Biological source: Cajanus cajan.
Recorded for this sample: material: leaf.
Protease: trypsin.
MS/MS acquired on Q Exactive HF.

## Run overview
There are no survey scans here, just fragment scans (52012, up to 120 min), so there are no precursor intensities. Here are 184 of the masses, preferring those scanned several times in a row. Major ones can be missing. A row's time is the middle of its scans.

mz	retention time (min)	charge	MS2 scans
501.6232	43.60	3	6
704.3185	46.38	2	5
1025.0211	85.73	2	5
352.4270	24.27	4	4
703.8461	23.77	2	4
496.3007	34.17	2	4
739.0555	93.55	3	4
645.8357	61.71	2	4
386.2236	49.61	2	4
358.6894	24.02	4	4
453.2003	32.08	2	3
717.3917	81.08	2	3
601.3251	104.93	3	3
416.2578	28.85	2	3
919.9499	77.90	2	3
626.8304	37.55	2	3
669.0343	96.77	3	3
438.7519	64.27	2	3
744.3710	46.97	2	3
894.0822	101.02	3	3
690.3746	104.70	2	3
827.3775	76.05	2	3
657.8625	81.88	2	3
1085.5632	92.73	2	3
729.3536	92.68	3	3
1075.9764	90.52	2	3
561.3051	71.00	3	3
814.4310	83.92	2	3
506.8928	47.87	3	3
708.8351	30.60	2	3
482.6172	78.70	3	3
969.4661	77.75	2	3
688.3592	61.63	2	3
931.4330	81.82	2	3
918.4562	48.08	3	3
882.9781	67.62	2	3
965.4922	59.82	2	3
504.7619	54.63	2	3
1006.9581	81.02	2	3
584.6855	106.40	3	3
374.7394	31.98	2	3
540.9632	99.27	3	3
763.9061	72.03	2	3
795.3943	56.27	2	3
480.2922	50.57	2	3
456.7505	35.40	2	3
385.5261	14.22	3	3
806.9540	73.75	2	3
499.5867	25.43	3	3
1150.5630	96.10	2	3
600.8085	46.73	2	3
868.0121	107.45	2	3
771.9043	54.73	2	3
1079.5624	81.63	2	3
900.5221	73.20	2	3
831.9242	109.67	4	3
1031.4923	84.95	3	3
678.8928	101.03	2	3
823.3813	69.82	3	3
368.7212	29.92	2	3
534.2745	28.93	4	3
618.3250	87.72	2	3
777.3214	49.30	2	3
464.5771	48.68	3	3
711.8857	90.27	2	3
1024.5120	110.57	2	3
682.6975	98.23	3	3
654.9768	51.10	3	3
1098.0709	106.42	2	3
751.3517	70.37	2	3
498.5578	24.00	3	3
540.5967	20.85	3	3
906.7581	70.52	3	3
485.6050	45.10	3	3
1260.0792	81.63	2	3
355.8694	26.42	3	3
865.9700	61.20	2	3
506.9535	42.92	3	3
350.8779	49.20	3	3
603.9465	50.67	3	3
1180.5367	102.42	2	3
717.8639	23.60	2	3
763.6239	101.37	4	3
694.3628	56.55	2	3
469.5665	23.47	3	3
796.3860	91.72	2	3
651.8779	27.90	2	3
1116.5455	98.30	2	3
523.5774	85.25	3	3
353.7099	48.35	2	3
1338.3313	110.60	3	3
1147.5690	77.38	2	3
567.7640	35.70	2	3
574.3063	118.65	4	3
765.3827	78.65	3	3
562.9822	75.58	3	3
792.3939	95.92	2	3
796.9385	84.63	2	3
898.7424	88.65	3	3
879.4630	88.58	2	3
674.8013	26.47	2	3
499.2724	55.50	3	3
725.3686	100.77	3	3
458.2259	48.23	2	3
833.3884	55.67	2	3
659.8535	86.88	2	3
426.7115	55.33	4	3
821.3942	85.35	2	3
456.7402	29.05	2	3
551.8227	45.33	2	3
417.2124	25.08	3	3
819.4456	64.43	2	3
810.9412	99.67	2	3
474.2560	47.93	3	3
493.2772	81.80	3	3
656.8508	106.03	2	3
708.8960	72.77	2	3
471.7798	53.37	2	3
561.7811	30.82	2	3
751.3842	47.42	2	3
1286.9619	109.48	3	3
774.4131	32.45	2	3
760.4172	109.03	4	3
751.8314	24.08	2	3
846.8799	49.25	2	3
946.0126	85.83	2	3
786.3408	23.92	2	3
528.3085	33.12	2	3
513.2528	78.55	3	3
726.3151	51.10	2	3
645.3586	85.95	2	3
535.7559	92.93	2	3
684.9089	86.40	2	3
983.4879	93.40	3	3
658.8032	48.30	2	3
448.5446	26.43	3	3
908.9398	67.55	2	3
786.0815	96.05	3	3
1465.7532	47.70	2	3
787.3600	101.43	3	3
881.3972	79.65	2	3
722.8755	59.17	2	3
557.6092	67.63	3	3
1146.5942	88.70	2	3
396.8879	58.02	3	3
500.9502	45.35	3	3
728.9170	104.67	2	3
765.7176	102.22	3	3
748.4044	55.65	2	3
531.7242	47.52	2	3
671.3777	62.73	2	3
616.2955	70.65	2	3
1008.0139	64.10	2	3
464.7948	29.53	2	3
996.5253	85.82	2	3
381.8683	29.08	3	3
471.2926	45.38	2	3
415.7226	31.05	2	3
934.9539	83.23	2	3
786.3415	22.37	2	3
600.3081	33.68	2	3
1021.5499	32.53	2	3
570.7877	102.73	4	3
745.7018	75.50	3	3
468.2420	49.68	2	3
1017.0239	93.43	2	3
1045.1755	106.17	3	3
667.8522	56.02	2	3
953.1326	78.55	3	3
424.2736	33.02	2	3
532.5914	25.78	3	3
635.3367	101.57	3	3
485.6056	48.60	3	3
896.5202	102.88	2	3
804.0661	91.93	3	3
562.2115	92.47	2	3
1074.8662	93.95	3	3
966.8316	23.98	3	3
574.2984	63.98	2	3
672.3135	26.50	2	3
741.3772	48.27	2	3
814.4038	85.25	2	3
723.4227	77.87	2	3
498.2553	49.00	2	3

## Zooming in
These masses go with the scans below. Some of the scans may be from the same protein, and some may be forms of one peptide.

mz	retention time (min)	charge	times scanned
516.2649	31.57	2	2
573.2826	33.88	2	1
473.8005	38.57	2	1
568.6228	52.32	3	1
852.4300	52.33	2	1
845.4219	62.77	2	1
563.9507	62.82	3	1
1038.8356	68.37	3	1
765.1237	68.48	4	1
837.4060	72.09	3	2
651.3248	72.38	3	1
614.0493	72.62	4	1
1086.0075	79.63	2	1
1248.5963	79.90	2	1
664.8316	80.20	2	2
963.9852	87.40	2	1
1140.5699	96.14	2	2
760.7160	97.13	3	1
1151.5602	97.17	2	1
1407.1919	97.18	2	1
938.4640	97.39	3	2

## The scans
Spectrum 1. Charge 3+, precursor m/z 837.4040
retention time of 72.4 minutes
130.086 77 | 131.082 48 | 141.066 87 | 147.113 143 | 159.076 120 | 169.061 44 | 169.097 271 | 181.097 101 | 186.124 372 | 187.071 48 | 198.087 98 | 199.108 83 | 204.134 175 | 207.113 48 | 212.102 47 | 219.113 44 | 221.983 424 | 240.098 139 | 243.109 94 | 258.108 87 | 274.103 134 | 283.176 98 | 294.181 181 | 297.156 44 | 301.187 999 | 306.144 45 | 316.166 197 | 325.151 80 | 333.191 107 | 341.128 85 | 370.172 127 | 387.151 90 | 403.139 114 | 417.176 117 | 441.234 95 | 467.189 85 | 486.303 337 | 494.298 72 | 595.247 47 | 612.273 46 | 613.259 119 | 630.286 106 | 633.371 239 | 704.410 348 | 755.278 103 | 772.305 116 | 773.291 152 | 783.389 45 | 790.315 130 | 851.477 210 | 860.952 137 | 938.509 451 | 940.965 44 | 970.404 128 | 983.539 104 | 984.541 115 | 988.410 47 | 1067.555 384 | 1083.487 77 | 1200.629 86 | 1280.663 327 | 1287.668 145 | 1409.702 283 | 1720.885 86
Peak annotations: 130.086 y1-NH3; 131.082 a2; 141.066 b2-H2O; 147.113 y1; 159.076 b2; 169.061 internal EG-H2O; 181.097 internal PT-H2O; 186.124 y2-H2O; 187.071 internal EG; 198.087 b3-H2O; 199.108 internal PT; 204.134 y2; 219.113 internal FA; 243.109 internal NQ; 283.176 y3-H2O; 301.187 y3; 306.144 internal SFA; 333.191 internal FK(cam); 370.172 b5-H2O; 403.139 internal NQC(cam); 441.234 internal PTIE; 486.303 y4; 612.273 b7-H2O; 613.259 b7-NH3; 630.286 b7; 633.371 y5; 704.410 y6; 772.305 b8-H2O; 773.291 b8-NH3; 790.315 b8; 851.477 y7; 860.952 y16++; 938.509 y8; 940.965 y17++; 970.404 b10-H2O; 988.410 b10; 1067.555 y9; 1083.487 b11-H2O; 1280.663 y12; 1409.702 y13; 1720.885 y16
Leading candidate: GTGTANQC(cam)PTIEGGVESFAFK(cam)PGK
Estimated confidence: 90%

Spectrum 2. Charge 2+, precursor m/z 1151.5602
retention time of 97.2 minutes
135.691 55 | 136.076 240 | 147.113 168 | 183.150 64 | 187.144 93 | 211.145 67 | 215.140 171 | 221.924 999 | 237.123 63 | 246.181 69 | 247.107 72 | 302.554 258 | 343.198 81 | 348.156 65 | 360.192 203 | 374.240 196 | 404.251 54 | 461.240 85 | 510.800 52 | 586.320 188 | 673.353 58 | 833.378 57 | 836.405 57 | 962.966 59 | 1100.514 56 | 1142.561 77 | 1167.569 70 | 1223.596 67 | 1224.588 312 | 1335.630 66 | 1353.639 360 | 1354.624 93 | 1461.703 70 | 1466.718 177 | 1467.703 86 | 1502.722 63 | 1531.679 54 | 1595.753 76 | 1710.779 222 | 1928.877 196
Peak annotations: 136.076 immonium Y; 147.113 y1; 187.144 a2; 215.140 b2; 246.181 y2; 360.192 b3-H2O; 374.240 y4; 461.240 b4-H2O; 586.320 y6; 673.353 y7; 836.405 b7; 962.966 y18++; 1142.561 precursor-H2O++; 1167.569 y11; 1224.588 y12; 1335.630 y13-H2O; 1353.639 y13; 1466.718 y14; 1595.753 y15; 1710.779 y16; 1928.877 b17
Leading candidate: LTYTLDEIEGPFEVSPDGAVK + a sodium ion in place of a proton (+21.982 Da) (site open)
Estimated confidence: 90%

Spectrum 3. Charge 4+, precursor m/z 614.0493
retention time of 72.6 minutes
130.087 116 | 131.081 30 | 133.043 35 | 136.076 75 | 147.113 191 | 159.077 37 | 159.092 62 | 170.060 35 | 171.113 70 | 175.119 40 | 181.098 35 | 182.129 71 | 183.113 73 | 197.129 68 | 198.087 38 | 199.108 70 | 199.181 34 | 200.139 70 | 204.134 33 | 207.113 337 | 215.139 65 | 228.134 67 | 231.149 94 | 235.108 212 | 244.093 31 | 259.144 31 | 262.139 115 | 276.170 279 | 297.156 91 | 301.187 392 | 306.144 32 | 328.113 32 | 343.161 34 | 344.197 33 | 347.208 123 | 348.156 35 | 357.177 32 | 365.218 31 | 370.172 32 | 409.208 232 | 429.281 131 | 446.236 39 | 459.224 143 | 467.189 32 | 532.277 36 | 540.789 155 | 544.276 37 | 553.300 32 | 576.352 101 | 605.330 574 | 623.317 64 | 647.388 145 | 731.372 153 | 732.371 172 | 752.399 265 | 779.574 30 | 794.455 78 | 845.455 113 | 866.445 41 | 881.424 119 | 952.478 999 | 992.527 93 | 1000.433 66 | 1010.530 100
Relative to scan 1, this peptide measures about 57.02 Da lighter. The peaks in common include scan 1's b2, y1, y2 and y3. Shifted by that mass: scan 1's y4 to 429.281, y5 to 576.352, y6 to 647.388, y7 to 794.455, y9 to 1010.530.
Peak annotations: 130.087 y1-NH3; 131.081 a2; 133.043 immonium C(cam); 147.113 y1; 159.077 b2; 198.087 b3-H2O; 204.134 y2; 244.093 internal EGG; 301.187 y3; 306.144 internal SFA; 343.161 internal EGGV; 347.208 internal AFK; 357.177 internal IEGG; 370.172 b5-H2O; 429.281 y4; 576.352 y5; 647.388 y6; 794.455 y7; 992.527 y9-H2O; 1010.530 y9
Leading candidate: GTGTANQC(cam)PTIEGGVESFAFKPGK
Estimated confidence: 90%

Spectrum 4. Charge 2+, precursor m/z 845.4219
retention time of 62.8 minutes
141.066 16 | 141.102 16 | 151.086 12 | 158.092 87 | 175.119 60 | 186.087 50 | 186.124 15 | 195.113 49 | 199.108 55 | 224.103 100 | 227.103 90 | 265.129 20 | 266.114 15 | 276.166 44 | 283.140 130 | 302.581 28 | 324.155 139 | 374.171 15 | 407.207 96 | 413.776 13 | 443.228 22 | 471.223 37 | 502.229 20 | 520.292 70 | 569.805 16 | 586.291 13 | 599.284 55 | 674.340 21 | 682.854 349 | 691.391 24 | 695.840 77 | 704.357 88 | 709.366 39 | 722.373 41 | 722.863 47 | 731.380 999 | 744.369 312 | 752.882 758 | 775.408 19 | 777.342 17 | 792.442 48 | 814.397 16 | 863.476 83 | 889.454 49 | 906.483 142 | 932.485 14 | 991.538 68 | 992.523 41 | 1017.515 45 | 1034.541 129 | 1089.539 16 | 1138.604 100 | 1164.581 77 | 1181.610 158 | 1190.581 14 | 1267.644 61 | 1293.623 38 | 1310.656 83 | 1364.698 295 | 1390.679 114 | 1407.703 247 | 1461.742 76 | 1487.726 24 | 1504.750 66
Peak annotations: 158.092 a2; 175.119 y1; 186.087 b2; 195.113 internal PP; 199.108 internal PE-CO; 227.103 internal PE; 265.129 b3-H2O; 266.114 b3-NH3; 276.166 y2; 283.140 b3; 324.155 internal PPE; 374.171 internal PEF; 407.207 y3; 471.223 internal PPEF; 502.229 internal PEFQ; 520.292 y4; 599.284 internal PPEFQ; 691.391 y5; 695.840 y11-NH3++; 704.357 y11++; 744.369 y12-NH3++; 752.882 y12++; 775.408 y6-NH3; 792.442 y6; 889.454 y7-NH3; 906.483 y7; 1017.515 y8-NH3; 1034.541 y8; 1164.581 y9-NH3; 1181.610 y9; 1293.623 y10-NH3; 1310.656 y10; 1390.679 y11-NH3; 1407.703 y11; 1487.726 y12-NH3; 1504.750 y12
Leading candidate: NAPPEFQNTK(carb)LMTR
Estimated confidence: 90%

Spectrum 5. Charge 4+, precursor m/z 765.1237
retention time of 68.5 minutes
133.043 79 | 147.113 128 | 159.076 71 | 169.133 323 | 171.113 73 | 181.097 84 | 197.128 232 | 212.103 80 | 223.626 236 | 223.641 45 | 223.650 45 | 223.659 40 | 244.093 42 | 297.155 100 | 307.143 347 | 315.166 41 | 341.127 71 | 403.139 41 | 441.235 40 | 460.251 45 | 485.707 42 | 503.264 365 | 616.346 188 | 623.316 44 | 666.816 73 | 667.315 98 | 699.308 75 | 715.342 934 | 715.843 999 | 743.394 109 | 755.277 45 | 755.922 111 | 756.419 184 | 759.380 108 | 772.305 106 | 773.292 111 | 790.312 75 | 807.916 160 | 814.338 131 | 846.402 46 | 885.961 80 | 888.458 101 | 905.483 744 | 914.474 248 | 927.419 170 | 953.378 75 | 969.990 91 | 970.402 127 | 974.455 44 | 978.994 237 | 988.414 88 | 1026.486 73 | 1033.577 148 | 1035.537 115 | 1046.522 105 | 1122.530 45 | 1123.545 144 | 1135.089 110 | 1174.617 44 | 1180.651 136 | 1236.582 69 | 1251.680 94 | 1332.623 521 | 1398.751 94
Against scan 1, the neutral mass is about 547.28 Da heavier. The peaks in common include that scan's b2, b8, b10 and y1. Moved by the same mass: scan 1's y4 to 1033.577 (y9 here), y5 to 1180.651 (y10 here), y6 to 1251.680 (y11 here), y7 to 1398.751 (y12 here).
Peak annotations: 133.043 immonium C(cam); 147.113 y1; 159.076 b2; 244.093 internal EGG; 403.139 internal NQC(cam); 441.235 internal PTIE; 460.251 y4; 623.316 y5; 743.394 y13++; 772.305 b8-H2O; 773.292 b8-NH3; 790.312 b8; 807.916 y14++; 885.961 y16++; 888.458 y8-NH3; 905.483 y8; 914.474 y17++; 969.990 y18-H2O++; 970.402 b10-H2O; 978.994 y18++; 988.414 b10; 1033.577 y9; 1035.537 y19++; 1180.651 y10; 1251.680 y11; 1398.751 y12
Leading candidate: GTGTANQC(cam)PTIEGGVESFAFKPGKYNAQK
Estimated confidence: 99%

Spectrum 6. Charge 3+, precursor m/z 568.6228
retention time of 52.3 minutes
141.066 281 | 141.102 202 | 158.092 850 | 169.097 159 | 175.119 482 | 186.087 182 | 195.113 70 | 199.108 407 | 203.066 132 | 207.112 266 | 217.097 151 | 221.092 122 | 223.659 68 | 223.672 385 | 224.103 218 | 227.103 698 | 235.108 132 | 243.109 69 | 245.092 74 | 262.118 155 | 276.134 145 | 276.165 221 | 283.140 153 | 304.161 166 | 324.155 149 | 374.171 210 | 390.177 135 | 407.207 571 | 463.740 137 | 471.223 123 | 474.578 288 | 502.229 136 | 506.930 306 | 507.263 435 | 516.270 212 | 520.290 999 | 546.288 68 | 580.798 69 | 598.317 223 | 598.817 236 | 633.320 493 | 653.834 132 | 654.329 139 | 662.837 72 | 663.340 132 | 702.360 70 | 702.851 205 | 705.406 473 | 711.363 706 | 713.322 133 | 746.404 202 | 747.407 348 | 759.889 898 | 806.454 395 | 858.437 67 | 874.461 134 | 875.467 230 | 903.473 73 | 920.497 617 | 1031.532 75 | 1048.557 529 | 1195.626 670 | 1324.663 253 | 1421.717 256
Against scan 4, this peptide measures about 14.02 Da heavier. Recurring here: that scan's b2, b3, y1, y2, y3 and y4. Moved by the same mass: scan 4's y5 to 705.406, y6 to 806.454, y7 to 920.497, y8 to 1048.557, y9 to 1195.626.
Peak annotations: 141.102 internal AP-CO; 158.092 a2; 169.097 internal AP; 175.119 y1; 186.087 b2; 195.113 internal PP; 199.108 internal PE-CO; 227.103 internal PE; 243.109 internal QN; 276.134 internal FQ; 276.165 y2; 283.140 b3; 324.155 internal PPE; 374.171 internal PEF; 390.177 y3-NH3; 407.207 y3; 471.223 internal PPEF; 474.578 y11+++; 502.229 internal PEFQ; 506.930 y12+++; 507.263 y12+++ isotope; 516.270 y8-NH3++; 520.290 y4; 598.317 y9++; 598.817 y9++ isotope; 653.834 y10-H2O++; 654.329 y10-NH3++; 662.837 y10++; 702.360 y11-H2O++; 702.851 y11-NH3++; 705.406 y5; 711.363 y11++; 713.322 internal PPEFQN; 759.889 y12++; 806.454 y6; 903.473 y7-NH3; 920.497 y7; 1031.532 y8-NH3; 1048.557 y8; 1195.626 y9; 1324.663 y10; 1421.717 y11
Leading candidate: NAPPEFQNTK(cam)LMTR
Estimated confidence: 90%

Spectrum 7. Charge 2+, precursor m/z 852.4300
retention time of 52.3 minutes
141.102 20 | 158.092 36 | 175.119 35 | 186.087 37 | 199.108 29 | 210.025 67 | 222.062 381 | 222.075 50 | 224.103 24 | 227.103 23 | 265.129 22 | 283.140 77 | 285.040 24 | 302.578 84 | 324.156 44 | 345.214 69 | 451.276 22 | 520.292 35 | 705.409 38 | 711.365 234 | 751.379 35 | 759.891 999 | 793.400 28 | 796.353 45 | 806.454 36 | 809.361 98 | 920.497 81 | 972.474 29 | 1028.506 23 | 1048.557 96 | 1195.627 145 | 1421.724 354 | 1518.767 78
The same neutral mass as scan 6, at another charge and at about the same time. The peaks in common include that scan's y5, y6, y7, y8, y9, y11, y11++ and y12++.
Peak annotations: 158.092 a2; 175.119 y1; 186.087 b2; 199.108 internal PE-CO; 227.103 internal PE; 265.129 b3-H2O; 283.140 b3; 324.156 internal PPE; 520.292 y4; 705.409 y5; 711.365 y11++; 751.379 y12-NH3++; 759.891 y12++; 806.454 y6; 920.497 y7; 1048.557 y8; 1195.627 y9; 1421.724 y11; 1518.767 y12
Leading candidate: NAPPEFQNTK(cam)LMTR
Estimated confidence: 75%

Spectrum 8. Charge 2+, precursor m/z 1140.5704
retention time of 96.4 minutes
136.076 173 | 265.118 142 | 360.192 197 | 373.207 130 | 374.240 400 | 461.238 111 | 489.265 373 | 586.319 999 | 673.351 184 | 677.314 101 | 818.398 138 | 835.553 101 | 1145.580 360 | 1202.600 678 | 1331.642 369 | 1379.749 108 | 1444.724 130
Compared with scan 2, the neutral mass is about 21.98 Da lighter. Shared peaks include scan 2's y4, y6 and y7. Shifted by that mass: scan 2's y11 to 1145.580, y12 to 1202.600, y13 to 1331.642, y14 to 1444.724.
Peak annotations: 136.076 immonium Y; 265.118 internal TY; 360.192 b3-H2O; 374.240 y4; 461.238 b4-H2O; 489.265 y5; 586.319 y6; 673.351 y7; 818.398 b7-H2O; 1145.580 y11; 1202.600 y12; 1331.642 y13; 1444.724 y14
Leading candidate: LTYTLDEIEGPFEVSPDGAVK
Estimated confidence: 90%

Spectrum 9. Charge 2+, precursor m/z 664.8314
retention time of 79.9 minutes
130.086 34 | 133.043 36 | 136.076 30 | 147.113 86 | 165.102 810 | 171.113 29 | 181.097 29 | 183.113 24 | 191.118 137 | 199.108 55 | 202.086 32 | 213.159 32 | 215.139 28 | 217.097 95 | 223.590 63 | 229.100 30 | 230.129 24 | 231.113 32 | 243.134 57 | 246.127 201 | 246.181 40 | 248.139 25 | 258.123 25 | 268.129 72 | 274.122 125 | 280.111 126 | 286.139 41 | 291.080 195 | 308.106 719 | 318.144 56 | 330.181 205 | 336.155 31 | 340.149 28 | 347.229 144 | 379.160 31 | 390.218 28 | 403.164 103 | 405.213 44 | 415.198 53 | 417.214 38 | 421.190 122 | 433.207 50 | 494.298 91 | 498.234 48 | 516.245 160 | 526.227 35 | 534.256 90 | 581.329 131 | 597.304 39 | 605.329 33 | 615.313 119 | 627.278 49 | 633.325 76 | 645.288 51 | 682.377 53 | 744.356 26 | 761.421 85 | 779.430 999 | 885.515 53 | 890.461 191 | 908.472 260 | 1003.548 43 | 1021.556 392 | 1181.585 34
Peak annotations: 130.086 y1-NH3; 133.043 immonium C(cam); 147.113 y1; 171.113 internal PT-CO; 181.097 internal PT-H2O; 199.108 internal PT; 215.139 internal LE-CO; 243.134 internal LE; 246.127 internal C(cam)L-CO; 246.181 y2; 268.129 internal PTS-H2O; 274.122 internal C(cam)L; 280.111 a2; 286.139 internal PTS; 308.106 b2; 318.144 internal TSF-H2O; 336.155 internal TSF; 347.229 y3; 390.218 y7++; 403.164 internal C(cam)LE; 421.190 b3; 433.207 internal PTSF; 494.298 y4; 534.256 internal PTSFT; 581.329 y5; 633.325 internal PTSFTV; 682.377 y6; 761.421 y7-H2O; 779.430 y7; 890.461 y8-H2O; 908.472 y8; 1003.548 y9-H2O; 1021.556 y9; 1181.585 y10
Leading candidate: FC(cam)LEPTSFTVK
Estimated confidence: 99%

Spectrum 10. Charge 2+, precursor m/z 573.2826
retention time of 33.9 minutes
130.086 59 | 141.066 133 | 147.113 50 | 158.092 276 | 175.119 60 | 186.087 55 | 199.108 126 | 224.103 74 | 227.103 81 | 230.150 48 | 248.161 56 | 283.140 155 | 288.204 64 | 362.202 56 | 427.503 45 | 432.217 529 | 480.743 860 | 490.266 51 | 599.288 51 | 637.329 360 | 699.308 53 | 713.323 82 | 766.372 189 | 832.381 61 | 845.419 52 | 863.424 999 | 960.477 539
Compared with scan 6, the neutral mass is about 558.30 Da lighter. Recurring here: that scan's b2 and b3. Shifted by that mass: scan 6's y5 to 147.113 (y1 here), y6 to 248.161 (y2 here), y7 to 362.202 (y3 here), y8 to 490.266 (y4 here), y9 to 637.329 (y5 here).
Peak annotations: 130.086 y1-NH3; 147.113 y1; 158.092 a2; 186.087 b2; 199.108 internal PE-CO; 227.103 internal PE; 230.150 y2-H2O; 248.161 y2; 283.140 b3; 362.202 y3; 432.217 y7++; 480.743 y8++; 490.266 y4; 637.329 y5; 713.323 internal PPEFQN; 766.372 y6; 845.419 y7-H2O; 863.424 y7; 960.477 y8
Leading candidate: NAPPEFQNTK
Estimated confidence: 99%

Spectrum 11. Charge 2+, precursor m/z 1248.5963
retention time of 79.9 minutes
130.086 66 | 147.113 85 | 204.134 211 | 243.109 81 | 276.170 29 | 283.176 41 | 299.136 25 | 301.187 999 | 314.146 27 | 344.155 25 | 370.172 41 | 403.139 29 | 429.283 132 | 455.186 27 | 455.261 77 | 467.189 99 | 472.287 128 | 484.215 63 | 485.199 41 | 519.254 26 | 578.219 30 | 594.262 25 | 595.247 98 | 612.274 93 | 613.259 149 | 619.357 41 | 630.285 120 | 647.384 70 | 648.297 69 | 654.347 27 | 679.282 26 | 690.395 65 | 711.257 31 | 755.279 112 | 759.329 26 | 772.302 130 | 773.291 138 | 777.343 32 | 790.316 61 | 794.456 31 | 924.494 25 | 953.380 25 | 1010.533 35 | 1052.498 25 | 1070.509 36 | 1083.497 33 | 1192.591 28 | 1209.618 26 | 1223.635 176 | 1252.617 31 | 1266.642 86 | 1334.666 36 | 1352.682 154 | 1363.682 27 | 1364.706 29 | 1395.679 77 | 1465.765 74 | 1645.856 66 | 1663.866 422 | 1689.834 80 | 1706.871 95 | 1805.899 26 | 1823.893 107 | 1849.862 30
Relative to scan 1, the neutral mass is about 14.01 Da lighter. The peaks in common include scan 1's b7, b8, y1, y2 and y3. Shifted by that mass: that scan's y4 to 472.287, y5 to 619.357, y6 to 690.395, y8 to 924.494, y12 to 1266.642.
Peak annotations: 130.086 y1-NH3; 147.113 y1; 204.134 y2; 243.109 internal NQ; 283.176 y3-H2O; 299.136 b4-H2O; 301.187 y3; 314.146 internal ANQ; 344.155 internal GTAN; 370.172 b5-H2O; 403.139 internal NQC(cam); 455.261 y4-NH3; 472.287 y4; 484.215 b6-H2O; 485.199 b6-NH3; 612.274 b7-H2O; 613.259 b7-NH3; 619.357 y5; 630.285 b7; 690.395 y6; 772.302 b8-H2O; 773.291 b8-NH3; 790.316 b8; 924.494 y8; 1083.497 b11-H2O; 1192.591 y11-NH3; 1209.618 y11; 1266.642 y12; 1395.679 y13; 1689.834 y16-NH3; 1706.871 y16; 1849.862 y17-NH3
Leading candidate: GTGTANQC(cam)PTIEGGVESFAFK(carb)PGK
Estimated confidence: 80%

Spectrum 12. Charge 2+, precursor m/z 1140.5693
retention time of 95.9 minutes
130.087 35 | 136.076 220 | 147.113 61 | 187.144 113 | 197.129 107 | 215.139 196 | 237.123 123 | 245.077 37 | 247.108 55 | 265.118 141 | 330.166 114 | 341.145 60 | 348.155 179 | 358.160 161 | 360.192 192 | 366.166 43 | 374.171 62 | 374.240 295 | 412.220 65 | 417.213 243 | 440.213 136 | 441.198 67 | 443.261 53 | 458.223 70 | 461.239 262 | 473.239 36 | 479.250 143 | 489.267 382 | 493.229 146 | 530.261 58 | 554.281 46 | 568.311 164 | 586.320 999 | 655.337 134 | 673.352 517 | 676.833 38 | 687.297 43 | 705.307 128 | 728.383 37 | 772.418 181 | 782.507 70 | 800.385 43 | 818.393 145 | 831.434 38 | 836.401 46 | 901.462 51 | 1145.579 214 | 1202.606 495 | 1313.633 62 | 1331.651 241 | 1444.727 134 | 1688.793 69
Same precursor as scan 8. Shared peaks include scan 8's y4, y5, y6, y7, y11, y12, y13 and y14.
Peak annotations: 130.087 y1-NH3; 136.076 immonium Y; 147.113 y1; 187.144 a2; 197.129 b2-H2O; 215.139 b2; 237.123 internal TY-CO; 245.077 internal DE; 247.108 internal TY-H2O; 265.118 internal TY; 330.166 internal TLD; 341.145 internal PDGA; 348.155 internal TYT-H2O; 358.160 internal LDE; 360.192 b3-H2O; 366.166 internal TYT; 374.171 internal PFE; 374.240 y4; 440.213 internal PDGAV; 461.239 b4-H2O; 473.239 internal PFEV; 479.250 b4; 489.267 y5; 493.229 internal YTLD; 568.311 y6-H2O; 586.320 y6; 655.337 y7-H2O; 673.352 y7; 772.418 y8; 818.393 b7-H2O; 836.401 b7; 901.462 y9; 1145.579 y11; 1202.606 y12; 1313.633 y13-H2O; 1331.651 y13; 1444.727 y14; 1688.793 y16
Leading candidate: LTYTLDEIEGPFEVSPDGAVK
Estimated confidence: 99%

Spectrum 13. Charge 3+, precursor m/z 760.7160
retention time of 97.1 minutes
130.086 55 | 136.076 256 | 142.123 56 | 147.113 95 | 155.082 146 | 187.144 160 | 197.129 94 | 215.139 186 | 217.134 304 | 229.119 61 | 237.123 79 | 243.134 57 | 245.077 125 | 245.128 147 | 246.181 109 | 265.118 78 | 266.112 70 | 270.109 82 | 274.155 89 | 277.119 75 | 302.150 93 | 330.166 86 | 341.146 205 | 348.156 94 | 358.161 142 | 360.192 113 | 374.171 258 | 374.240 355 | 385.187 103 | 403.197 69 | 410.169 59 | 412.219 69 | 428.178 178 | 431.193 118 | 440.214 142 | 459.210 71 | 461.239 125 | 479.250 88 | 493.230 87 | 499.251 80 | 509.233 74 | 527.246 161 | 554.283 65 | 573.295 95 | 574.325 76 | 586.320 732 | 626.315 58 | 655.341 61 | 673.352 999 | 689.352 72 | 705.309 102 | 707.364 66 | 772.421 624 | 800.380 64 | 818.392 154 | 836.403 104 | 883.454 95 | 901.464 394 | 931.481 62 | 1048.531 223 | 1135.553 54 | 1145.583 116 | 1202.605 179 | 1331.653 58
Same neutral mass as scan 8, at another charge. Shared peaks include scan 8's y4, y6, y7, y11, y12 and y13.
Peak annotations: 130.086 y1-NH3; 136.076 immonium Y; 147.113 y1; 155.082 internal GP; 187.144 a2; 197.129 b2-H2O; 215.139 b2; 217.134 internal PF-CO; 229.119 internal LD; 237.123 internal TY-CO; 243.134 internal EI; 245.077 internal DE; 245.128 internal PF; 246.181 y2; 265.118 internal TY; 270.109 internal PDG; 277.119 internal FE; 302.150 internal GPF; 330.166 internal TLD; 341.146 internal PDGA; 358.161 internal LDE; 360.192 b3-H2O; 374.171 internal PFE; 374.240 y4; 431.193 internal EGPF; 440.214 internal PDGAV; 459.210 internal TLDE; 461.239 b4-H2O; 479.250 b4; 493.230 internal YTLD; 573.295 y11++; 574.325 b5-H2O; 586.320 y6; 655.341 y7-H2O; 673.352 y7; 689.352 b6-H2O; 707.364 b6; 772.421 y8; 818.392 b7-H2O; 836.403 b7; 883.454 y9-H2O; 901.464 y9; 931.481 b8-H2O; 1048.531 y10; 1135.553 b10; 1145.583 y11; 1202.605 y12; 1331.653 y13
Leading candidate: LTYTLDEIEGPFEVSPDGAVK
Estimated confidence: 99%

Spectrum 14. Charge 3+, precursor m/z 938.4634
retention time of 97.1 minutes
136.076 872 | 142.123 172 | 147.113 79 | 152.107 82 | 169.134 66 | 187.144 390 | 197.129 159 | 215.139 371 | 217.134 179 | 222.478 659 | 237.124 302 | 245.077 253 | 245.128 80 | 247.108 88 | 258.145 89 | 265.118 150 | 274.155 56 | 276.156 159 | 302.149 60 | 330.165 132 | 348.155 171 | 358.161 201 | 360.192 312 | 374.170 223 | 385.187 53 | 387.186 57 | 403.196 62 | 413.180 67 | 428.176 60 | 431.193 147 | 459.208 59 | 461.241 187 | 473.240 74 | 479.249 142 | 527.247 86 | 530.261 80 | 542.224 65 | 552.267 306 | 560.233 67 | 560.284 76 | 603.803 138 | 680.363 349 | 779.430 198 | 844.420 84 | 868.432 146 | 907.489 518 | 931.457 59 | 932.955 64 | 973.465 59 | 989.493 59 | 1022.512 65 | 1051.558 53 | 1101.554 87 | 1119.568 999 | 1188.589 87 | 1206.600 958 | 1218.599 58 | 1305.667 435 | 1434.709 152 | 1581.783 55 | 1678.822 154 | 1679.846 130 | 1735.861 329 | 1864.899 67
Against scan 8, this peptide measures about 533.24 Da heavier. Shifted by that mass: that scan's y4 to 907.489 (y8 here), y5 to 1022.512 (y9 here), y6 to 1119.568 (y10 here), y7 to 1206.600 (y11 here), y11 to 1678.822 (y15 here).
Peak annotations: 136.076 immonium Y; 147.113 y1; 187.144 a2; 197.129 b2-H2O; 215.139 b2; 217.134 internal PF-CO; 237.124 internal TY-CO; 245.077 internal DE; 245.128 internal PF; 247.108 internal TY-H2O; 258.145 y2-H2O; 265.118 internal TY; 276.156 y2; 302.149 internal GPF; 330.165 internal TLD; 358.161 internal LDE; 360.192 b3-H2O; 374.170 internal PFE; 387.186 y3-H2O; 431.193 internal EGPF; 459.208 internal TLDE; 461.241 b4-H2O; 473.240 internal PFEV; 479.249 b4; 552.267 y4; 560.284 y10++; 603.803 y11++; 680.363 y5; 779.430 y6; 868.432 y16++; 907.489 y8; 932.955 y17++; 989.493 y18++; 1022.512 y9; 1101.554 y10-H2O; 1119.568 y10; 1188.589 y11-H2O; 1206.600 y11; 1218.599 y22++; 1305.667 y12; 1434.709 y13; 1581.783 y14; 1678.822 y15; 1735.861 y16; 1864.899 y17
Leading candidate: LTYTLDEIEGPFEVSPDGAVKFEEK
Estimated confidence: 99%

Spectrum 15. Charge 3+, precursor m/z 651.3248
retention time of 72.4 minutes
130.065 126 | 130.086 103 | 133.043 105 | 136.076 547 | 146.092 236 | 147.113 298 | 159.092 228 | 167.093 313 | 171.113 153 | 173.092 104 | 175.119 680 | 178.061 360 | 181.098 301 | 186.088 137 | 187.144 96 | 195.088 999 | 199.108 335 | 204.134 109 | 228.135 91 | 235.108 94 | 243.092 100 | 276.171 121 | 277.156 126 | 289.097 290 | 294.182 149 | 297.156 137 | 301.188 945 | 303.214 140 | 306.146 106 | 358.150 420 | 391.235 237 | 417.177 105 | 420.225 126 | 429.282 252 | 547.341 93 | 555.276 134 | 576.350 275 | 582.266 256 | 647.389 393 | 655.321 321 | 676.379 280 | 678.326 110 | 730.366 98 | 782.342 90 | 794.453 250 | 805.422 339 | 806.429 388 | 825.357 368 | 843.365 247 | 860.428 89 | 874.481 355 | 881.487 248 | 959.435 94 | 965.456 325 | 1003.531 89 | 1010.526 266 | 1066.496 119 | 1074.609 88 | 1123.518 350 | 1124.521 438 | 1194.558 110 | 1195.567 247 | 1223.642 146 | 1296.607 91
Compared with scan 3, this peptide measures about 501.22 Da lighter. Shared peaks include scan 3's y1, y2, y3, y4, y5, y6, y7 and y9.
Peak annotations: 130.086 y1-NH3; 133.043 immonium C(cam); 147.113 y1; 204.134 y2; 289.097 b2; 301.188 y3; 306.146 internal SFA; 358.150 a3; 429.282 y4; 555.276 internal PTIEGG; 576.350 y5; 582.266 b5-H2O; 647.389 y6; 794.453 y7; 825.357 b8-H2O; 843.365 b8; 881.487 y8; 1010.526 y9; 1223.642 y12
Leading candidate: QC(cam)PTIEGGVESFAFKPGK
Estimated confidence: 99%

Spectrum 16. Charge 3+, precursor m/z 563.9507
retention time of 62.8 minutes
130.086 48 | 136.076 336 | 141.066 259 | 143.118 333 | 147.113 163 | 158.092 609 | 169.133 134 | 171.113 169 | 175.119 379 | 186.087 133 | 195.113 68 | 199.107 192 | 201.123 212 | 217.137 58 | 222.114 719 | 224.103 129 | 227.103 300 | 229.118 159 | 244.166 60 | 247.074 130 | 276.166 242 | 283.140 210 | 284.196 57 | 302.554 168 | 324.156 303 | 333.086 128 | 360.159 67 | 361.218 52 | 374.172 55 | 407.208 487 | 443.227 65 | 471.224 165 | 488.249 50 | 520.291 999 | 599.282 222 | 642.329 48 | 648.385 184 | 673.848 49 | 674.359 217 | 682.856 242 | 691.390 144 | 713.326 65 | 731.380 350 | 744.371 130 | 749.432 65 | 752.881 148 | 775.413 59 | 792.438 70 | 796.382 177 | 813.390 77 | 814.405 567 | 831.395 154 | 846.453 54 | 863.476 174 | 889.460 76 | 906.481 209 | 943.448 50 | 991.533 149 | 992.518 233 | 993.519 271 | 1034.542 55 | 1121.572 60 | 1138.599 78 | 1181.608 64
Same neutral mass as scan 4, at another charge and at about the same time. The peaks in common include that scan's y3, y4, y5, y6, y7, y8, y9 and y12++.
Peak annotations: 158.092 a2; 175.119 y1; 186.087 b2; 276.166 y2; 283.140 b3; 324.156 internal PPE; 374.172 internal PEF; 407.208 y3; 471.224 internal PPEF; 520.291 y4; 599.282 internal PPEFQ; 674.359 y5-NH3; 691.390 y5; 713.326 internal PPEFQN; 744.371 y12-NH3++; 752.881 y12++; 775.413 y6-NH3; 792.438 y6; 889.460 y7-NH3; 906.481 y7; 1034.542 y8; 1181.608 y9
Leading candidate: NAPPEFQNTK(carb)LMTR
Estimated confidence: 85%

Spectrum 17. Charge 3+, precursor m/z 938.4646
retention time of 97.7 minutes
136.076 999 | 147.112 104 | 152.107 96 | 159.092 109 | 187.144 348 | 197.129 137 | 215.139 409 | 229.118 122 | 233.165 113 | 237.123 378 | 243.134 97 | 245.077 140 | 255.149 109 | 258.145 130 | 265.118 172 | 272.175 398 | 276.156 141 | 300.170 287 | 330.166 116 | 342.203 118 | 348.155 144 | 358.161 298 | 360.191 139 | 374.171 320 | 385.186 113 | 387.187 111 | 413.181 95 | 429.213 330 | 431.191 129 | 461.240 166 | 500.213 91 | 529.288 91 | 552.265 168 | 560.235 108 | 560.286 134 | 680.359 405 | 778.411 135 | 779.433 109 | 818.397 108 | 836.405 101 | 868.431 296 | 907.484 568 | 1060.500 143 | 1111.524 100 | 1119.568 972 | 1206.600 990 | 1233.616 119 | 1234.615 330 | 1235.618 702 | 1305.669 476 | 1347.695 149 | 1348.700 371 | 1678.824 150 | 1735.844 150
Same precursor as scan 14. The peaks in common include scan 14's y8, y10, y10++, y11, y12, y15, y16 and y16++.
Peak annotations: 136.076 immonium Y; 147.112 y1; 187.144 a2; 197.129 b2-H2O; 215.139 b2; 229.118 internal LD; 237.123 internal TY-CO; 243.134 internal EI; 245.077 internal DE; 258.145 y2-H2O; 265.118 internal TY; 276.156 y2; 330.166 internal TLD; 358.161 internal LDE; 360.191 b3-H2O; 374.171 internal PFE; 387.187 y3-H2O; 431.191 internal EGPF; 461.240 b4-H2O; 552.265 y4; 560.286 y10++; 680.359 y5; 779.433 y6; 818.397 b7-H2O; 836.405 b7; 868.431 y16++; 907.484 y8; 1111.524 y20++; 1119.568 y10; 1206.600 y11; 1305.669 y12; 1678.824 y15; 1735.844 y16
Leading candidate: LTYTLDEIEGPFEVSPDGAVKFEEK
Estimated confidence: 99%

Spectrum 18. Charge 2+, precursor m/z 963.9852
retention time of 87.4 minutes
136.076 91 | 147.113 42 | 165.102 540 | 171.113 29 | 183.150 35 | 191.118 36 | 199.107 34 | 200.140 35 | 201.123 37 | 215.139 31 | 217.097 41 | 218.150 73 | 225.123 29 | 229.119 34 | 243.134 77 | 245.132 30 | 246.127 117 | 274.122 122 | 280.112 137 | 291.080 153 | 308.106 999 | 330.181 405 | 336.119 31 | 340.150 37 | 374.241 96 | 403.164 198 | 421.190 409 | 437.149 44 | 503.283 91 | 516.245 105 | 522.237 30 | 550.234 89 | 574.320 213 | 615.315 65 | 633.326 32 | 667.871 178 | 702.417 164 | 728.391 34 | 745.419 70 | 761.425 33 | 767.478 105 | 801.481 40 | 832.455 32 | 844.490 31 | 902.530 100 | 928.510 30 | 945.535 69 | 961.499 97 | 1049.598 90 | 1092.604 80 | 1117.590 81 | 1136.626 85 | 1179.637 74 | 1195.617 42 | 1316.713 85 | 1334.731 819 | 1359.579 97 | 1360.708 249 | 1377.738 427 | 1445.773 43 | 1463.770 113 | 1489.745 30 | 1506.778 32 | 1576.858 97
Against scan 9, the neutral mass is about 598.31 Da heavier. The peaks in common include scan 9's b2, b3 and y1. Moved by the same mass: scan 9's y2 to 844.490 (y8 here), y3 to 945.535 (y9 here), y4 to 1092.604 (y10 here), y5 to 1179.637 (y11 here), y7 to 1377.738 (y13 here).
Peak annotations: 147.113 y1; 171.113 internal VA; 199.107 internal PT; 200.140 y2-H2O; 201.123 y2-NH3; 215.139 internal LE-CO; 218.150 y2; 225.123 internal LE-H2O; 243.134 internal LE; 246.127 internal C(cam)L-CO; 274.122 internal C(cam)L; 280.112 a2; 308.106 b2; 374.241 y4; 403.164 internal C(cam)LE; 421.190 b3; 503.283 y5; 522.237 a4; 550.234 b4; 574.320 y6; 633.326 internal PTSFTV; 728.391 y7-NH3; 745.419 y7; 844.490 y8; 928.510 y9-NH3; 945.535 y9; 1092.604 y10; 1179.637 y11; 1360.708 y13-NH3; 1377.738 y13; 1489.745 y14-NH3; 1506.778 y14
Leading candidate: FC(cam)LEPTSFTVK(carb)AEGVAK
Estimated confidence: 90%

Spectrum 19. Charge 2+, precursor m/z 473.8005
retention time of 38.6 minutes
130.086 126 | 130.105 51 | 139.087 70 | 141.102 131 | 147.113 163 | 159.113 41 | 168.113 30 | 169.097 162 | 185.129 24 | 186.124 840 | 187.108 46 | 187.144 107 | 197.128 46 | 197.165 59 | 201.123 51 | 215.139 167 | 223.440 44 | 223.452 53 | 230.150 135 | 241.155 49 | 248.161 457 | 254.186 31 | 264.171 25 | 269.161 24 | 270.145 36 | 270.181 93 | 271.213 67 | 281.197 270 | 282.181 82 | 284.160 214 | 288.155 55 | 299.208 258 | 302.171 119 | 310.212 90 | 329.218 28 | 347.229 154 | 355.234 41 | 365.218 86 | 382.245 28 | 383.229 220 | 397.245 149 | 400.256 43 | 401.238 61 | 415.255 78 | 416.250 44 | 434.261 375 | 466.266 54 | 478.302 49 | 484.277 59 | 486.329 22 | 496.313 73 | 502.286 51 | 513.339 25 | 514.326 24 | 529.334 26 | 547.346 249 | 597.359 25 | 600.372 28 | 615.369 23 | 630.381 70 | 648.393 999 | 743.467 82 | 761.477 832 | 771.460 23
Peak annotations: 130.086 y1-NH3; 147.113 y1; 159.113 internal SV-CO; 168.113 b2-H2O; 169.097 b2-NH3; 186.124 b2; 187.108 internal SV; 187.144 internal IT-CO; 197.128 internal IT-H2O; 201.123 internal LS; 215.139 internal IT; 230.150 y2-H2O; 248.161 y2; 270.145 internal SVT-H2O; 271.213 a3; 281.197 b3-H2O; 282.181 b3-NH3; 284.160 internal TLS-H2O; 288.155 internal SVT; 299.208 b3; 302.171 internal TLS; 329.218 y3-H2O; 347.229 y3; 382.245 b4-H2O; 383.229 b4-NH3; 400.256 b4; 401.238 internal TLSV; 415.255 internal ITLS; 416.250 y4-H2O; 434.261 y4; 496.313 b5-NH3; 513.339 b5; 529.334 y5-H2O; 547.346 y5; 600.372 b6; 630.381 y6-H2O; 648.393 y6; 743.467 y7-H2O; 761.477 y7
Leading candidate: GKITLSVTK
Estimated confidence: 99%

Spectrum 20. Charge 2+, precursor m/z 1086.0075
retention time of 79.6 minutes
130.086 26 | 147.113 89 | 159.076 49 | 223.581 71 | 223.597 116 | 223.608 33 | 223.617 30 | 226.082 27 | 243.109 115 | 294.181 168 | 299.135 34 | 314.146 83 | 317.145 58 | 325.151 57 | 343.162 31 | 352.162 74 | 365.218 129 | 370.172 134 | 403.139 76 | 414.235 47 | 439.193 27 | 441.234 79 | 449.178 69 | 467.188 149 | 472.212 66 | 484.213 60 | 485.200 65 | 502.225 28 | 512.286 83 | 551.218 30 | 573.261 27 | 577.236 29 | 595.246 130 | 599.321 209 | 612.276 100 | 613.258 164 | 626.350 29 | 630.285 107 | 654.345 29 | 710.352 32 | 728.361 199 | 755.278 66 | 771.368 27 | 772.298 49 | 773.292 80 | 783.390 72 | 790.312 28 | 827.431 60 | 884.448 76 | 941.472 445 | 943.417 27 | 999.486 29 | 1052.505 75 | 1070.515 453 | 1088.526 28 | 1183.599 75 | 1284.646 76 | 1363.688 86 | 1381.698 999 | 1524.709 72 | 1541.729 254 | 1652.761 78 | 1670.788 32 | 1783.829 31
Compared with scan 3, this peptide measures about 282.17 Da lighter. The peaks in common include scan 3's b2 and y1. Moved by the same mass: that scan's y5 to 294.181 (y2 here), y6 to 365.218 (y3 here), y7 to 512.286 (y4 here), y9 to 728.361 (y6 here).
Peak annotations: 130.086 y1-NH3; 147.113 y1; 159.076 b2; 243.109 internal NQ; 294.181 y2; 299.135 b4-H2O; 314.146 internal ANQ; 317.145 b4; 343.162 internal EGGV; 365.218 y3; 370.172 b5-H2O; 403.139 internal NQC(cam); 441.234 internal PTIE; 484.213 b6-H2O; 485.200 b6-NH3; 502.225 b6; 512.286 y4; 599.321 y5; 612.276 b7-H2O; 613.258 b7-NH3; 630.285 b7; 710.352 y6-H2O; 728.361 y6; 771.368 y14++; 772.298 b8-H2O; 773.292 b8-NH3; 790.312 b8; 827.431 y7; 884.448 y8; 941.472 y9; 1052.505 y10-H2O; 1070.515 y10; 1183.599 y11; 1284.646 y12; 1363.688 y13-H2O; 1381.698 y13; 1524.709 y14-NH3; 1541.729 y14; 1652.761 y15-NH3; 1783.829 y16
Leading candidate: GTGTANQC(cam)PTIEGGVESFAFK
Estimated confidence: 99%

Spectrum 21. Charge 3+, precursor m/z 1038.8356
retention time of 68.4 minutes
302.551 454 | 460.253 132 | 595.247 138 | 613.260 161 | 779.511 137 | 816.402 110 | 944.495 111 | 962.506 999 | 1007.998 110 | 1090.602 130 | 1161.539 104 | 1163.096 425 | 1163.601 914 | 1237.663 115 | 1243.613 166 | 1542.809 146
Peak annotations: 460.253 y4; 613.260 b7-NH3; 962.506 y8; 1090.602 y9; 1163.096 y21++; 1163.601 y21++ isotope; 1237.663 y10; 1542.809 y13
Leading candidate: GTGTANQC(cam)PTIEGGVESFAFKPGK(cam)YNAQK
Estimated confidence: 35%

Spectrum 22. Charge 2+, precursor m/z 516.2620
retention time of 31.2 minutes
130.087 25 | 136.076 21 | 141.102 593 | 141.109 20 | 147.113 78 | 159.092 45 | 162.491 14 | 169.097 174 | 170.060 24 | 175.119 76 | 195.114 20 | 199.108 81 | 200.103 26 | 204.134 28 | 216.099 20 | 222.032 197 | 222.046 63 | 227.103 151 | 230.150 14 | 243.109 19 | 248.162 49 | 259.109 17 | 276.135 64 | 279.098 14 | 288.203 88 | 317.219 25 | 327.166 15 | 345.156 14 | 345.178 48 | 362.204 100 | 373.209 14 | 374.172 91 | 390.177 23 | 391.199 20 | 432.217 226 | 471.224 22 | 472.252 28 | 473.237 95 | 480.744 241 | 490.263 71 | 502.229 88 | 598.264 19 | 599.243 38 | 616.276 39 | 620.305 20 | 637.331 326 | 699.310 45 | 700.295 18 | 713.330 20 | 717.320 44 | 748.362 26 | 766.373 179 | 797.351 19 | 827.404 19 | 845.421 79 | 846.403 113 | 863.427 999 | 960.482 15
Compared with scan 10, this peptide measures about 114.04 Da lighter. The peaks in common include scan 10's y3, y4, y5, y6, y7, y7++, y8 and y8++. Shifted by that mass: that scan's b3 to 169.097 (b2 here).
Peak annotations: 130.087 y1-NH3; 141.102 a2; 147.113 y1; 169.097 b2; 195.114 internal PP; 199.108 internal PE-CO; 216.099 internal NT; 227.103 internal PE; 230.150 y2-H2O; 243.109 internal QN; 248.162 y2; 276.135 internal FQ; 345.178 y3-NH3; 362.204 y3; 374.172 internal PEF; 390.177 internal FQN; 432.217 y7++; 471.224 internal PPEF; 472.252 y4-H2O; 473.237 y4-NH3; 480.744 y8++; 490.263 y4; 502.229 internal PEFQ; 616.276 internal PEFQN; 620.305 y5-NH3; 637.331 y5; 713.330 internal PPEFQN; 717.320 internal PEFQNT; 748.362 y6-H2O; 766.373 y6; 845.421 y7-H2O; 846.403 y7-NH3; 863.427 y7; 960.482 y8
Leading candidate: APPEFQNTK
Estimated confidence: 99%

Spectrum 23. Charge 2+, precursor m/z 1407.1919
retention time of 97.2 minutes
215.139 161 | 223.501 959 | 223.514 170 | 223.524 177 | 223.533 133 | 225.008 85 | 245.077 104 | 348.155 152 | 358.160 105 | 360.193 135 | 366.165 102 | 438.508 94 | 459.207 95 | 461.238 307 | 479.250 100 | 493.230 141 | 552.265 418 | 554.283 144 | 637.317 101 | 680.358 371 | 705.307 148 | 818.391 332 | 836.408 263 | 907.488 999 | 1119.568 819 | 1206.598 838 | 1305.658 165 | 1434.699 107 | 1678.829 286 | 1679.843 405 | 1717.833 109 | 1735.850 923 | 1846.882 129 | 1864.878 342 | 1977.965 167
The same neutral mass as scan 14, at another charge and at about the same time. Shared peaks include that scan's y8, y10, y11, y12, y13, y15, y16 and y17.
Peak annotations: 215.139 b2; 245.077 internal DE; 348.155 internal TYT-H2O; 358.160 internal LDE; 360.193 b3-H2O; 366.165 internal TYT; 459.207 internal TLDE; 461.238 b4-H2O; 479.250 b4; 493.230 internal YTLD; 552.265 y4; 680.358 y5; 818.391 b7-H2O; 836.408 b7; 907.488 y8; 1119.568 y10; 1206.598 y11; 1305.658 y12; 1434.699 y13; 1678.829 y15; 1679.843 y15 isotope; 1717.833 y16-H2O; 1735.850 y16; 1846.882 y17-H2O; 1864.878 y17; 1977.965 y18
Leading candidate: LTYTLDEIEGPFEVSPDGAVKFEEK
Estimated confidence: 99%

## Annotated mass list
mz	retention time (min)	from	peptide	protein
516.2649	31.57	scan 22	APPEFQNTK	Oxygen-evolving enhancer protein 1, chloroplastic (A0A151TI42)
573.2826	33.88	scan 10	NAPPEFQNTK	Oxygen-evolving enhancer protein 1, chloroplastic (A0A151TI42)
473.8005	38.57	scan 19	GKITLSVTK	Oxygen-evolving enhancer protein 1, chloroplastic (A0A151TI42)
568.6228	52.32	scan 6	NAPPEFQNTK(cam)LMTR	Oxygen-evolving enhancer protein 1, chloroplastic (A0A151TI42)
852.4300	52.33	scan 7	NAPPEFQNTK(cam)LMTR (uncertain)	Oxygen-evolving enhancer protein 1, chloroplastic (A0A151TI42), if the peptide is right
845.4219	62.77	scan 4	NAPPEFQNTK(carb)LMTR	Oxygen-evolving enhancer protein 1, chloroplastic (A0A151TI42)
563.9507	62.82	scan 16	NAPPEFQNTK(carb)LMTR	Oxygen-evolving enhancer protein 1, chloroplastic (A0A151TI42)
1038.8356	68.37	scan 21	GTGTANQC(cam)PTIEGGVESFAFKPGK(cam)YNAQK (only a guess)	Oxygen-evolving enhancer protein 1, chloroplastic (A0A151TI42), if the peptide is right
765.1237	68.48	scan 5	GTGTANQC(cam)PTIEGGVESFAFKPGKYNAQK	Oxygen-evolving enhancer protein 1, chloroplastic (A0A151TI42)
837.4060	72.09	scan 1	GTGTANQC(cam)PTIEGGVESFAFK(cam)PGK	Oxygen-evolving enhancer protein 1, chloroplastic (A0A151TI42)
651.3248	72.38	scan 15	QC(cam)PTIEGGVESFAFKPGK	Oxygen-evolving enhancer protein 1, chloroplastic (A0A151TI42)
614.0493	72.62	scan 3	GTGTANQC(cam)PTIEGGVESFAFKPGK	Oxygen-evolving enhancer protein 1, chloroplastic (A0A151TI42)
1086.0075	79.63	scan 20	GTGTANQC(cam)PTIEGGVESFAFK	Oxygen-evolving enhancer protein 1, chloroplastic (A0A151TI42)
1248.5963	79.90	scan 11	GTGTANQC(cam)PTIEGGVESFAFK(carb)PGK (uncertain)	Oxygen-evolving enhancer protein 1, chloroplastic (A0A151TI42), if the peptide is right
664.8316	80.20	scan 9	FC(cam)LEPTSFTVK	Oxygen-evolving enhancer protein 1, chloroplastic (A0A151TI42)
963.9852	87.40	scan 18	FC(cam)LEPTSFTVK(carb)AEGVAK	Oxygen-evolving enhancer protein 1, chloroplastic (A0A151TI42)
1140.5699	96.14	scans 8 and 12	LTYTLDEIEGPFEVSPDGAVK	Oxygen-evolving enhancer protein 1, chloroplastic (A0A151TI42)
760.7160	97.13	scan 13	LTYTLDEIEGPFEVSPDGAVK	Oxygen-evolving enhancer protein 1, chloroplastic (A0A151TI42)
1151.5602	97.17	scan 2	LTYTLDEIEGPFEVSPDGAVK with a sodium ion in place of a proton (+21.982 Da); the site is not settled	Oxygen-evolving enhancer protein 1, chloroplastic (A0A151TI42)
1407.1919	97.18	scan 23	LTYTLDEIEGPFEVSPDGAVKFEEK	Oxygen-evolving enhancer protein 1, chloroplastic (A0A151TI42)
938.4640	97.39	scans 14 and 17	LTYTLDEIEGPFEVSPDGAVKFEEK	Oxygen-evolving enhancer protein 1, chloroplastic (A0A151TI42)

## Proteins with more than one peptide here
- Scans 1, 2, 3, 4, 5, 6, 8, 9, 10, 12, 13, 14, 15, 16, 17, 18, 19, 20, 22 and 23: 12 peptides of Oxygen-evolving enhancer protein 1, chloroplastic (KK1_012998, A0A151TI42). These scans cover residues 103-187 and 219-227 of its 269 residues. Scans 7, 11 and 21 may belong here too.